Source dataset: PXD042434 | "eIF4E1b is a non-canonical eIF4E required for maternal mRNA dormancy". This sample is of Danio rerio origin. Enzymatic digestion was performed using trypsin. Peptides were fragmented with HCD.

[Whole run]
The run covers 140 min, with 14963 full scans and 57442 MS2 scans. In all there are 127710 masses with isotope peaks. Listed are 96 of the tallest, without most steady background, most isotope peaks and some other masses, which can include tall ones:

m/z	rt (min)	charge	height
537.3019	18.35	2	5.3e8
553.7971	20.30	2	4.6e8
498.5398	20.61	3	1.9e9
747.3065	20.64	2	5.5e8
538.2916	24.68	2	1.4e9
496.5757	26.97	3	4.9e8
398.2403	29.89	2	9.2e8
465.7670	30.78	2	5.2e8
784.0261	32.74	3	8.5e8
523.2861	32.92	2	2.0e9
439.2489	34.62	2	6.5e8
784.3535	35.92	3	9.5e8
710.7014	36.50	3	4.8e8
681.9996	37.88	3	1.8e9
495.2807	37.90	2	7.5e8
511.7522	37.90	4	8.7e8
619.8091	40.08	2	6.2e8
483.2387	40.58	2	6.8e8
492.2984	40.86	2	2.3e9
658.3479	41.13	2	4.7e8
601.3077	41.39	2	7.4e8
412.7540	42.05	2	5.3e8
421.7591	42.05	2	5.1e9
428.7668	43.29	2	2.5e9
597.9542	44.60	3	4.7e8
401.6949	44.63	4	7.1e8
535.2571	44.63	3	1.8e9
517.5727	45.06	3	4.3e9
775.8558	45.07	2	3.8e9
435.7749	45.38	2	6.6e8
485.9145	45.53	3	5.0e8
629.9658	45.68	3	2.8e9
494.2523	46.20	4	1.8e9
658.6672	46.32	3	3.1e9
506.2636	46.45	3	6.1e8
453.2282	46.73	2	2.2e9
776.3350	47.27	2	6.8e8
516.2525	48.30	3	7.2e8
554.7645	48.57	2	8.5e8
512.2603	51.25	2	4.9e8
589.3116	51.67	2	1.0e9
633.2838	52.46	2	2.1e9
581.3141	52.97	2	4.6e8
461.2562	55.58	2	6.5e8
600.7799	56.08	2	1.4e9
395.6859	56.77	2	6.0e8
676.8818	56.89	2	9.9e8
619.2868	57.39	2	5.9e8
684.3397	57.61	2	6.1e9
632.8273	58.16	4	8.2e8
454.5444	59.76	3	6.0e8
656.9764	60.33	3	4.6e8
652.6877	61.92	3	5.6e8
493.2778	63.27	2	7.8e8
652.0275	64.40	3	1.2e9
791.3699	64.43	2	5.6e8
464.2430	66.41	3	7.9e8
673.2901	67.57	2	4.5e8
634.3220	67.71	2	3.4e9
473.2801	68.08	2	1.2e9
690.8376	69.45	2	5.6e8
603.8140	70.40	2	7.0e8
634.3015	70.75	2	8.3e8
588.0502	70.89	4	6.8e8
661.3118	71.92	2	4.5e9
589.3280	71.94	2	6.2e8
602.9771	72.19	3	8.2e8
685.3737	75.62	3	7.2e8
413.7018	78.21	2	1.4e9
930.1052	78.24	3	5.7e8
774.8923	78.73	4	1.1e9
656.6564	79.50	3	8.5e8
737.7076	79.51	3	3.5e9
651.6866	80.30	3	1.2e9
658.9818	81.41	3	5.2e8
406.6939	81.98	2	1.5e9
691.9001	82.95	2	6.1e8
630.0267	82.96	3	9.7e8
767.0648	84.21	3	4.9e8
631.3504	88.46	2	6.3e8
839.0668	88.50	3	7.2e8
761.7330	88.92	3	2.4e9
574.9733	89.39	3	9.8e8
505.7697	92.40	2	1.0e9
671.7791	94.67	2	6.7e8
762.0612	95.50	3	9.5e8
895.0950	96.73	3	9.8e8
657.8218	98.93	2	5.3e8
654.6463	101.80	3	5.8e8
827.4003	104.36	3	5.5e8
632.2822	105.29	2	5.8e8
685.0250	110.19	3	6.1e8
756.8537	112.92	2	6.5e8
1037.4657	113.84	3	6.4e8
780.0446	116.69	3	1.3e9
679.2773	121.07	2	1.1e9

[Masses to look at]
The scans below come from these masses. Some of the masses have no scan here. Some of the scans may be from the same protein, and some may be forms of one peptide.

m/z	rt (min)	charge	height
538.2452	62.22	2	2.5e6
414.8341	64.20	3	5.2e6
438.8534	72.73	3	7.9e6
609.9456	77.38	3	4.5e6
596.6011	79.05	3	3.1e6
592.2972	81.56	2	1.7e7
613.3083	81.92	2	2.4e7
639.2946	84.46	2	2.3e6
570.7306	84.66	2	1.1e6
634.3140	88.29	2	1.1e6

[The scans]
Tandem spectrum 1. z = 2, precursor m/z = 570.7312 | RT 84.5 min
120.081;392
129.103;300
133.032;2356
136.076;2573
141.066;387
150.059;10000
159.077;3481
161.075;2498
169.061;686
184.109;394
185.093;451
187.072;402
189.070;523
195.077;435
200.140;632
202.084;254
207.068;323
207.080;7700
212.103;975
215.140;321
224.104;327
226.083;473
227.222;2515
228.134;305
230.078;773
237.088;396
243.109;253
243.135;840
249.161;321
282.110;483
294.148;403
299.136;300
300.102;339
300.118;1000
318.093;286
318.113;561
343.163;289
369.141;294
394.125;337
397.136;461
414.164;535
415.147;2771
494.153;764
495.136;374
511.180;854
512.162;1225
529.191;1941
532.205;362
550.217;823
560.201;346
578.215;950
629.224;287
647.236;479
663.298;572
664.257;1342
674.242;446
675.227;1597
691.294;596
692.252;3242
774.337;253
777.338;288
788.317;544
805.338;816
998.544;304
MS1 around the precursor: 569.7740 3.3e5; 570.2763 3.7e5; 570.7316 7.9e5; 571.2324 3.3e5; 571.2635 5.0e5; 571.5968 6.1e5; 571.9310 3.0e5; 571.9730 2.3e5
Identified fragments:
mz,ion
150.059,y1
207.080,y2
212.103,b2
299.136,b3
414.164,b4
529.191,b5
692.252,b6
805.338,b7
189.070,y2-H2O
318.113,y3-H2O
195.077,b2-NH3
282.110,b3-NH3
397.136,b4-NH3
511.180,b5-H2O
512.162,b5-NH3
674.242,b6-H2O
675.227,b6-NH3
788.317,b7-NH3
184.109,a2
664.257,a6
777.338,a7
159.077,EG-CO internal
169.061,EG-H2O internal
185.093,PS internal
187.072,EG internal
215.140,LE-CO internal
243.135,LE internal
300.118,PSD internal
318.093,SDD internal
394.125,DDY internal
415.147,PSDD internal
578.215,PSDDY internal
691.294,PSDDYL internal
136.076,imm Y
Putative peptide: NPSDDYLEGM
P(correct): 99%
Protein: a variant or close relative of Uncharacterized protein isoform X1 (myl9a, A0AC58IJP4)

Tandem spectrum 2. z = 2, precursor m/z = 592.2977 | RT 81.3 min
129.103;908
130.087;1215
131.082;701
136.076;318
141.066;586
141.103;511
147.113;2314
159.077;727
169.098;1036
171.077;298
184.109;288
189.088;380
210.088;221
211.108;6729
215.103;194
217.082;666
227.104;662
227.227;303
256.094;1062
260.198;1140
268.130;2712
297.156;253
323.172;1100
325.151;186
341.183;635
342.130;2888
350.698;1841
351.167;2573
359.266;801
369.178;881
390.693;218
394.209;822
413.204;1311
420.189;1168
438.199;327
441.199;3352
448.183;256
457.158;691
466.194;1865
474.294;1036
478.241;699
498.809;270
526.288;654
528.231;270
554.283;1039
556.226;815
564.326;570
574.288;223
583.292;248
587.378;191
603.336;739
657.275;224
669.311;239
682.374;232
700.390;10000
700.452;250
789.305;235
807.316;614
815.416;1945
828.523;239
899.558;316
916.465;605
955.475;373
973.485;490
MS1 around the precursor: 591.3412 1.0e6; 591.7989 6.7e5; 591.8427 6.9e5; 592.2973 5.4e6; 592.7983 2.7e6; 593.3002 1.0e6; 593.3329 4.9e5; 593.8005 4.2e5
Identified fragments:
mz,ion
147.113,y1
260.198,y2
359.266,y3
474.294,y4
603.336,y5
700.390,y6
350.698,y6^2+
815.416,y7
916.465,y8
973.485,y9
211.108,b2
268.130,b3
369.178,b4
129.103,y1-H2O
130.087,y1-NH3
682.374,y6-H2O
955.475,y9-H2O
478.241,y9-H2O^2+
351.167,b4-H2O
466.194,b5-H2O
807.316,b8-H2O
341.183,a4
583.292,p-H2O^2+
131.082,GT-CO internal
141.066,GT-H2O internal
159.077,GT internal
189.088,TD-CO internal
215.103,DV internal
217.082,TD internal
227.104,PE internal
256.094,N[-17.0265]GT internal
342.130,DPE internal
441.199,PEDV internal
457.158,DPED internal
554.283,PEDVI internal
Putative peptide: LN[-17.0265]GTDPEDVIK
P(correct): 75%
Protein: a variant or close relative of Uncharacterized protein isoform X1 (myl9a, A0AC58IJP4), if the peptide is right

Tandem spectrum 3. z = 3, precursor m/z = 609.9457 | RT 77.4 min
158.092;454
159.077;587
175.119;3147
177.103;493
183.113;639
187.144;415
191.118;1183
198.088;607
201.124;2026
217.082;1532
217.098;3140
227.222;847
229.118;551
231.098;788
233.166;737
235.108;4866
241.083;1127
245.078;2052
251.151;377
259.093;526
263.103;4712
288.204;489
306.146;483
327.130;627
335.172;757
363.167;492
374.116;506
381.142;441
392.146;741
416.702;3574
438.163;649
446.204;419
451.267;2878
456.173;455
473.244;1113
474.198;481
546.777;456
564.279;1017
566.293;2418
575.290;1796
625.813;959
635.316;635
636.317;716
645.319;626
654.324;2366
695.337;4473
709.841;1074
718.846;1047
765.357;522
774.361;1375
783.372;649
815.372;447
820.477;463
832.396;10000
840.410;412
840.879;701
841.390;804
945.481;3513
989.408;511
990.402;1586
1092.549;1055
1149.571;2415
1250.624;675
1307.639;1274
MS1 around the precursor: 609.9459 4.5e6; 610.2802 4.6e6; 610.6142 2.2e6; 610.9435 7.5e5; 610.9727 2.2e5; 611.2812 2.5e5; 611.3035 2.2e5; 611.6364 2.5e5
Identified fragments:
mz,ion
175.119,y1
288.204,y2
451.267,y3
566.293,y4
695.337,y5
832.396,y6
416.702,y6^2+
945.481,y7
473.244,y7^2+
1092.549,y8
546.777,y8^2+
1149.571,y9
575.290,y9^2+
1250.624,y10
625.813,y10^2+
1307.639,y11
654.324,y11^2+
718.846,y12^2+
783.372,y13^2+
840.879,y14^2+
263.103,b2
392.146,b3
158.092,y1-NH3
815.372,y6-NH3
645.319,y11-H2O^2+
709.841,y12-H2O^2+
774.361,y13-H2O^2+
235.108,a2
159.077,GT internal
217.082,DE-CO internal
231.098,EE-CO internal
241.083,EE-H2O internal
245.078,DE internal
251.151,IH internal
259.093,EE internal
306.146,TGF internal
363.167,GTGF internal
Putative peptide: FDEEGTGFIHEDYLR
P(correct): 99%
Protein: a variant or close relative of Uncharacterized protein isoform X1 (myl9a, A0AC58IJP4)

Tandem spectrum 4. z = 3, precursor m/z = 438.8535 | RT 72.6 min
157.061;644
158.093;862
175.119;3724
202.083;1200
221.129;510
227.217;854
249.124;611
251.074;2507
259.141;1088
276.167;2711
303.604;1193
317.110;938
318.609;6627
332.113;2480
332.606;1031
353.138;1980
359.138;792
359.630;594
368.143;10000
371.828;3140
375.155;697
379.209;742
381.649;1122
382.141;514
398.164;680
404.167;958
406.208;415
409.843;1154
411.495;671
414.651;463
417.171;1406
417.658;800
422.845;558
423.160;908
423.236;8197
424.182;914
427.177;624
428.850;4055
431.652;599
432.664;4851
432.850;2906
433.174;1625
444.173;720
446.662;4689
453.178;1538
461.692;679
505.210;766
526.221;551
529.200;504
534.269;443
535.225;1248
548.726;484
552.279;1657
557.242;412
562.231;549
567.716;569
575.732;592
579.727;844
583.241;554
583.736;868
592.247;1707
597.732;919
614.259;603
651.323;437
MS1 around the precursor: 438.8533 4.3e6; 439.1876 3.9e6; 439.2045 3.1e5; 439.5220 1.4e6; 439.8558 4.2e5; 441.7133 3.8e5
Identified fragments:
mz,ion
175.119,y1
276.167,y2
423.236,y3
557.242,y8^2+
371.828,y8^3+
614.259,y9^2+
409.843,y9^3+
202.083,b2
158.093,y1-NH3
259.141,y2-NH3
406.208,y3-NH3
548.726,y8-NH3^2+
432.850,p-H2O^3+
433.174,p-NH3^3+
Putative peptide: SNFNYVEFTR with a calcium ion in place of two protons (+37.947 Da) (unlocalised)
P(correct): 90%
Protein: a variant or close relative of Uncharacterized protein isoform X1 (myl9a, A0AC58IJP4)

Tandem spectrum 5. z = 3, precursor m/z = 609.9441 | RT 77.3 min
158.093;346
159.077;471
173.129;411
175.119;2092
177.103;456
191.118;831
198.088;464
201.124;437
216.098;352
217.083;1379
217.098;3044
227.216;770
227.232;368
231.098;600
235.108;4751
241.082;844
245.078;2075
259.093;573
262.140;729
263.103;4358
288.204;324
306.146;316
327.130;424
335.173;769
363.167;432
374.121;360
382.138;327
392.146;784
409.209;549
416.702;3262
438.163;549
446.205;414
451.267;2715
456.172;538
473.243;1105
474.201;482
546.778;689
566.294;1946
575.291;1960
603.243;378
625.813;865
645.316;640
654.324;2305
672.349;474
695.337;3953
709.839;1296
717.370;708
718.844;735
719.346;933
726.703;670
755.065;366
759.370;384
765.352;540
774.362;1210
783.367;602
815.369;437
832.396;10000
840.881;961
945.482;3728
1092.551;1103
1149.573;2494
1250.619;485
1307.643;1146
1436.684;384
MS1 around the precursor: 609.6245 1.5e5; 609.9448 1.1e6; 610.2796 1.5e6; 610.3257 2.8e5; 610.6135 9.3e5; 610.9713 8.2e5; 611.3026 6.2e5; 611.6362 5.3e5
Same precursor as scan 3 and at about the same time. Shared peaks include that scan's y9^2+, y10, y10^2+, y11, y11^2+, y12^2+, y13^2+ and y14^2+.
Identified fragments:
mz,ion
175.119,y1
288.204,y2
451.267,y3
566.294,y4
695.337,y5
832.396,y6
416.702,y6^2+
945.482,y7
473.243,y7^2+
1092.551,y8
546.778,y8^2+
1149.573,y9
575.291,y9^2+
1250.619,y10
625.813,y10^2+
1307.643,y11
654.324,y11^2+
1436.684,y12
718.844,y12^2+
783.367,y13^2+
840.881,y14^2+
263.103,b2
392.146,b3
158.093,y1-NH3
815.369,y6-NH3
645.316,y11-H2O^2+
709.839,y12-H2O^2+
774.362,y13-H2O^2+
235.108,a2
159.077,GT internal
198.088,GTG-H2O internal
216.098,GTG internal
217.083,DE-CO internal
231.098,EE-CO internal
241.082,EE-H2O internal
245.078,DE internal
259.093,EE internal
306.146,TGF internal
363.167,GTGF internal
374.121,DEE internal
382.138,HED internal
719.346,y12^2+ M+1
Putative peptide: FDEEGTGFIHEDYLR
P(correct): 99%
Protein: a variant or close relative of Uncharacterized protein isoform X1 (myl9a, A0AC58IJP4)

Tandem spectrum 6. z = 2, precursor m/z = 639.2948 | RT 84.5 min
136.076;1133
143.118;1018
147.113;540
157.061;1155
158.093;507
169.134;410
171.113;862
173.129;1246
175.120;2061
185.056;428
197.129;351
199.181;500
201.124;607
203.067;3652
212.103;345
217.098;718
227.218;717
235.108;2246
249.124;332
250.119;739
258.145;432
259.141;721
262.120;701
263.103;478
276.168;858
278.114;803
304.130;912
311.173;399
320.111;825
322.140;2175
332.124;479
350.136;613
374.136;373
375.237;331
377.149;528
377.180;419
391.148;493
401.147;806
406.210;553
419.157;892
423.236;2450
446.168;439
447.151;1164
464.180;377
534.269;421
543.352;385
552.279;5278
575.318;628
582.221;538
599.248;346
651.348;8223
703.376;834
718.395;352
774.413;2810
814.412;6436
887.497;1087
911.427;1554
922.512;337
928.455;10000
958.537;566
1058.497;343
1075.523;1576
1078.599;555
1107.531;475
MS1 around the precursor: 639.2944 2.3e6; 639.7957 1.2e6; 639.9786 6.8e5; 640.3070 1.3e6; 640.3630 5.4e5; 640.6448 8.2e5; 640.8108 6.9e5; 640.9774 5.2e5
Compared with scan 4, the neutral mass is about 36.96 Da lighter. Shared peaks include that scan's y1, y2 and y3.
Identified fragments:
mz,ion
175.120,y1
276.168,y2
423.236,y3
552.279,y4
651.348,y5
814.412,y6
928.455,y7
1075.523,y8
203.067,b2
350.136,b3
464.180,b4
158.093,y1-NH3
259.141,y2-NH3
406.210,y3-NH3
534.269,y4-H2O
911.427,y7-NH3
1058.497,y8-NH3
185.056,b2-H2O
332.124,b3-H2O
446.168,b4-H2O
447.151,b4-NH3
322.140,a3
235.108,N[+0.9840]F-CO internal
249.124,FT internal
250.119,NY-CO internal
262.120,FN internal
263.103,N[+0.9840]F internal
278.114,NY internal
377.149,N[+0.9840]FN internal
136.076,imm Y
Putative peptide: SN[+0.9840]FNYVEFTR
P(correct): 95%
Protein: a variant or close relative of Uncharacterized protein isoform X1 (myl9a, A0AC58IJP4)

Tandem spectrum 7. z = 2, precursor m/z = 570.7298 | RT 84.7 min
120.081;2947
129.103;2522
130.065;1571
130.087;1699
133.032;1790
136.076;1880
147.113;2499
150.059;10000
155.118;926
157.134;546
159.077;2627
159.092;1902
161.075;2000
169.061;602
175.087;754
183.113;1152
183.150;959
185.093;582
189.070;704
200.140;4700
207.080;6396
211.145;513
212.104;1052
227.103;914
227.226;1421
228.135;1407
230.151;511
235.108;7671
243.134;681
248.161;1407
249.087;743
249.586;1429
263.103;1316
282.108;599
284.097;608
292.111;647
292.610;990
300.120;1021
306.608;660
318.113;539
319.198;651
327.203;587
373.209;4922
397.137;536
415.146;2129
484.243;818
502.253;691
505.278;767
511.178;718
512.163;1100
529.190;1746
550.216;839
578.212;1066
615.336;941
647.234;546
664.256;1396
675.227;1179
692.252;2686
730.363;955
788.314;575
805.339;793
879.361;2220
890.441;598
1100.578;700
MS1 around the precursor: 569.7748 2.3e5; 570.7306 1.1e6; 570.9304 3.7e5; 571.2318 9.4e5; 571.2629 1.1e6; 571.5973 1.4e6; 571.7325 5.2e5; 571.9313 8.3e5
The same precursor as scan 1 and at about the same time. The peaks in common include scan 1's b2, b5, b6, b7, y1 and y2.
Identified fragments:
mz,ion
150.059,y1
207.080,y2
212.104,b2
529.190,b5
692.252,b6
805.339,b7
189.070,y2-H2O
318.113,y3-H2O
282.108,b3-NH3
397.137,b4-NH3
511.178,b5-H2O
512.163,b5-NH3
675.227,b6-NH3
788.314,b7-NH3
664.256,a6
300.120,PSD internal
415.146,PSDD internal
578.212,PSDDY internal
136.076,imm Y
Putative peptide: NPSDDYLEGM
P(correct): 99%
Protein: a variant or close relative of Uncharacterized protein isoform X1 (myl9a, A0AC58IJP4)

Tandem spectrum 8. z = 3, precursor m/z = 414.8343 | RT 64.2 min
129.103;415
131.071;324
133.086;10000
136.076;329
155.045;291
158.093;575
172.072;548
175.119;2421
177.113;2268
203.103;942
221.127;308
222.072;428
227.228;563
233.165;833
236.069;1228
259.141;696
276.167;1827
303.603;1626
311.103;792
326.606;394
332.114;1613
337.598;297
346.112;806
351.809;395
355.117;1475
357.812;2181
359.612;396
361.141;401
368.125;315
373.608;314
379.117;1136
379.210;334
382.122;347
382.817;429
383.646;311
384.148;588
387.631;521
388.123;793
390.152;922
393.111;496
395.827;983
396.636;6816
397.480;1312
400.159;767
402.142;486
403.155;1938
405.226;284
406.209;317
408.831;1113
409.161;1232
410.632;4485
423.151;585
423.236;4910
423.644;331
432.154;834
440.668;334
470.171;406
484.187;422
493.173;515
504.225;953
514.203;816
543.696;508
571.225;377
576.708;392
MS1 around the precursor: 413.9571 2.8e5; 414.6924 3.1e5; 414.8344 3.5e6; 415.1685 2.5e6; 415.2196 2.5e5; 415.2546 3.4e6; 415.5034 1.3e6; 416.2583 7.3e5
Identified fragments:
mz,ion
175.119,y1
276.167,y2
423.236,y3
357.812,y8^3+
395.827,y9^3+
172.072,b2
158.093,y1-NH3
259.141,y2-NH3
405.226,y3-H2O
406.209,y3-NH3
155.045,b2-NH3
408.831,p-H2O^3+
409.161,p-NH3^3+
136.076,imm Y
Putative peptide: GNFNYGEFTR with a calcium ion in place of two protons (+37.947 Da); the site is not settled
P(correct): 40%
Protein: a variant or close relative of Uncharacterized protein isoform X1 (myl9a, A0AC58IJP4), if the peptide is right

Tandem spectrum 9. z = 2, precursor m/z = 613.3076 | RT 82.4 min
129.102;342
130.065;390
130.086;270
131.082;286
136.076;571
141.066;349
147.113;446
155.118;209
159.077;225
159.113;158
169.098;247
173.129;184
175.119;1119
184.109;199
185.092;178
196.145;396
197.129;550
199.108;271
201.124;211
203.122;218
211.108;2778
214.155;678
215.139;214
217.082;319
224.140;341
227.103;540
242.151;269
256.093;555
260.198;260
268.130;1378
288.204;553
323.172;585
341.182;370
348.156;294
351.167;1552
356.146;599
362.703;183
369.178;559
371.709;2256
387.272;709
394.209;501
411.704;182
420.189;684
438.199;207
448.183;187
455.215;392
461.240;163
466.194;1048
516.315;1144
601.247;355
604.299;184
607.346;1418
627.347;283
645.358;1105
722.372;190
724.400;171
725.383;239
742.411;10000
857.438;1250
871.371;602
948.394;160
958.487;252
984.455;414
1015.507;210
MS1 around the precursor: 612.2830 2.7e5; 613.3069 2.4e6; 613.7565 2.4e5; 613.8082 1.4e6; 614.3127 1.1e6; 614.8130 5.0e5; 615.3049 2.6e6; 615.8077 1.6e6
Identified fragments:
mz,ion
175.119,y1
288.204,y2
387.272,y3
516.315,y4
645.358,y5
742.411,y6
371.709,y6^2+
857.438,y7
958.487,y8
1015.507,y9
211.108,b2
268.130,b3
369.178,b4
627.347,y5-H2O
724.400,y6-H2O
725.383,y6-NH3
362.703,y6-H2O^2+
351.167,b4-H2O
466.194,b5-H2O
341.182,a4
604.299,p-H2O^2+
131.082,GT-CO internal
141.066,GT-H2O internal
159.077,GT internal
199.108,PE-CO internal
217.082,TD internal
227.103,PE internal
256.093,N[-17.0265]GT internal
356.146,PEE internal
455.215,PEEV internal
Putative peptide: LN[-17.0265]GTDPEEVIR
P(correct): 75%
Protein: a variant or close relative of Uncharacterized protein isoform X1 (myl9a, A0AC58IJP4), if the peptide is right

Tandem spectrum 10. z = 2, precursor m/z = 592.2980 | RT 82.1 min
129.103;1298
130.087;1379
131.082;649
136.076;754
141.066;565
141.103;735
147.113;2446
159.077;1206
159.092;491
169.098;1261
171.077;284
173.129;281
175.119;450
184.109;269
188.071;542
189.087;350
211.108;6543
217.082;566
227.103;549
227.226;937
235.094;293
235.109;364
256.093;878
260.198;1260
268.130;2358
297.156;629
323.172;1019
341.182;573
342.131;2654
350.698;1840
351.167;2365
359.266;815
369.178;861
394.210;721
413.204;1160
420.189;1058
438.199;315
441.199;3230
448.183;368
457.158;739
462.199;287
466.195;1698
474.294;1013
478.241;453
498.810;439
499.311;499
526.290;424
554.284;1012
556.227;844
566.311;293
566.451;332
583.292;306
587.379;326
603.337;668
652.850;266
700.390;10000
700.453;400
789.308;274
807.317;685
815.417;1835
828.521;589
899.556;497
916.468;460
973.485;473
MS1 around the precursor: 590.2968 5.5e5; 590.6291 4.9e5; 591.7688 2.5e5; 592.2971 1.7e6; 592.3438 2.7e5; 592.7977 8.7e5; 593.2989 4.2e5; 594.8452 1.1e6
Identified fragments:
mz,ion
147.113,y1
260.198,y2
359.266,y3
474.294,y4
603.337,y5
700.390,y6
350.698,y6^2+
815.417,y7
916.468,y8
973.485,y9
211.108,b2
268.130,b3
369.178,b4
129.103,y1-H2O
130.087,y1-NH3
478.241,y9-H2O^2+
351.167,b4-H2O
466.195,b5-H2O
807.317,b8-H2O
341.182,a4
583.292,p-H2O^2+
131.082,GT-CO internal
141.066,GT-H2O internal
159.077,GT internal
189.087,TD-CO internal
217.082,TD internal
227.103,PE internal
256.093,N[-17.0265]GT internal
342.131,DPE internal
441.199,PEDV internal
457.158,DPED internal
554.284,PEDVI internal
Putative peptide: LN[-17.0265]GTDPEDVIK
P(correct): 75%
Protein: a variant or close relative of Uncharacterized protein isoform X1 (myl9a, A0AC58IJP4), if the peptide is right

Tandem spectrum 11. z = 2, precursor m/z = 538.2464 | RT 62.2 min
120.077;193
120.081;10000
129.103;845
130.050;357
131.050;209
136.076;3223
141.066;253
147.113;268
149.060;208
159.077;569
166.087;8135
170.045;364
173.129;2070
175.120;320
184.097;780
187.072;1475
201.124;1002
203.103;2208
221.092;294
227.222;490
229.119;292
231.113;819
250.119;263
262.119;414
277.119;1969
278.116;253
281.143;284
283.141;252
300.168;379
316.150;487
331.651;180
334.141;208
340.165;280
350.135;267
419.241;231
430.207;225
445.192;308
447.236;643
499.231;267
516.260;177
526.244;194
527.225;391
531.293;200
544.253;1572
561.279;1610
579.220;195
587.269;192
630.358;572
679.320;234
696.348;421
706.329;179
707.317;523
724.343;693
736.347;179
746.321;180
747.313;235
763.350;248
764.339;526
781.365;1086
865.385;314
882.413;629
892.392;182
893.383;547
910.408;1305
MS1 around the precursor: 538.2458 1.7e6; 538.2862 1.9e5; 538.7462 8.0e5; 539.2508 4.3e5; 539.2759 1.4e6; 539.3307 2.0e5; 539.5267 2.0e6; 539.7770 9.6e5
Identified fragments:
mz,ion
166.087,y1
300.168,b3
447.236,b4
561.279,b5
281.143,b5^2+
724.343,b6
781.365,b7
910.408,b8
277.119,y2-H2O
334.141,y3-H2O
283.141,b3-NH3
430.207,b4-NH3
544.253,b5-NH3
706.329,b6-H2O
707.317,b6-NH3
763.350,b7-H2O
764.339,b7-NH3
892.392,b8-H2O
893.383,b8-NH3
419.241,a4
696.348,a6
882.413,a8
159.077,GE-CO internal
187.072,GE internal
221.092,YG internal
250.119,NY-CO internal
262.119,NF internal
278.116,NY internal
350.135,YGE internal
120.081,imm F
136.076,imm Y
Putative peptide: KGNFNYGEF
P(correct): 99%
Protein: a variant or close relative of Uncharacterized protein isoform X1 (myl9a, A0AC58IJP4)

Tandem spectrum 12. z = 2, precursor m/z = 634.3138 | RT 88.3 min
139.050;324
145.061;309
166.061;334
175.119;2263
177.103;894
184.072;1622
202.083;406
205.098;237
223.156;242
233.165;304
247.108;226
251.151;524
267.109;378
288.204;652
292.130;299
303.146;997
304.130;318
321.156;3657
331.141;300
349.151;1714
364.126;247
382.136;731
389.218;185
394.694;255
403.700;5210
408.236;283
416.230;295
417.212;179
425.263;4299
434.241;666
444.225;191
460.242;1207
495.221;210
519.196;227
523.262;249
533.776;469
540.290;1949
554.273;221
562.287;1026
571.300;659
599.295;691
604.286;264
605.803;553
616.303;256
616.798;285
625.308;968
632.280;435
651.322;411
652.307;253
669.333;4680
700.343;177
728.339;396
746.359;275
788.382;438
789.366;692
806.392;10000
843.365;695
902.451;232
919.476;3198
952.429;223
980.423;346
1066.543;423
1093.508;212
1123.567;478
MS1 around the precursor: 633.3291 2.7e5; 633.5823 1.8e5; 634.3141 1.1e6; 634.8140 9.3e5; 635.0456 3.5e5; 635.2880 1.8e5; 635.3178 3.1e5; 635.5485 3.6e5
Identified fragments:
mz,ion
175.119,y1
288.204,y2
425.263,y3
540.290,y4
669.333,y5
806.392,y6
403.700,y6^2+
919.476,y7
460.242,y7^2+
1066.543,y8
533.776,y8^2+
1123.567,y9
562.287,y9^2+
605.803,y10^2+
145.061,b2
202.083,b3
349.151,b4
599.295,b6
728.339,b7
843.365,b8
980.423,b9
1093.508,b10
408.236,y3-NH3
523.262,y4-NH3
651.322,y5-H2O
652.307,y5-NH3
788.382,y6-H2O
789.366,y6-NH3
394.694,y6-H2O^2+
902.451,y7-NH3
184.072,b3-H2O
331.141,b4-H2O
444.225,b5-H2O
321.156,a4
571.300,a6
700.343,a7
952.429,a9
625.308,p-H2O^2+
177.103,GF-CO internal
205.098,GF internal
223.156,IH-CO internal
251.151,IH internal
267.109,HE internal
292.130,SGF internal
364.126,HED-H2O internal
382.136,HED internal
495.221,IHED internal
519.196,HEDH internal
Putative peptide: GSGFIHEDHLR
P(correct): 99%
Protein: a variant or close relative of Uncharacterized protein isoform X1 (myl9a, A0AC58IJP4)

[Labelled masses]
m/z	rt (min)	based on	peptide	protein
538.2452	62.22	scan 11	KGNFNYGEF	a variant or close relative of myl9a
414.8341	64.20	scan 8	GNFNYGEFTR, carrying a calcium ion in place of two protons (+37.947 Da) at an undetermined site (only a guess)	a variant or close relative of myl9a, if the peptide is right
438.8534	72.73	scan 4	SNFNYVEFTR and a calcium ion in place of two protons (+37.947 Da), position not fixed by the fragments	a variant or close relative of myl9a
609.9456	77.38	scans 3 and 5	FDEEGTGFIHEDYLR	a variant or close relative of myl9a
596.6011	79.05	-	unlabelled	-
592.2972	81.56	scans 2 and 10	LN[-17.0265]GTDPEDVIK (uncertain)	a variant or close relative of myl9a, if the peptide is right
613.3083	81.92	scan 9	LN[-17.0265]GTDPEEVIR (uncertain)	a variant or close relative of myl9a, if the peptide is right
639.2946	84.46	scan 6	SN[+0.9840]FNYVEFTR	a variant or close relative of myl9a
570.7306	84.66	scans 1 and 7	NPSDDYLEGM	a variant or close relative of myl9a
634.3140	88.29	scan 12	GSGFIHEDHLR	a variant or close relative of myl9a

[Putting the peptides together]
- Scans 1, 3, 4, 5, 6, 7, 11 and 12: 5 peptides of Uncharacterized protein isoform X1 (myl9a, A0AC58IJP4) or of its close relatives. Scans 2, 8, 9 and 10 may belong here too.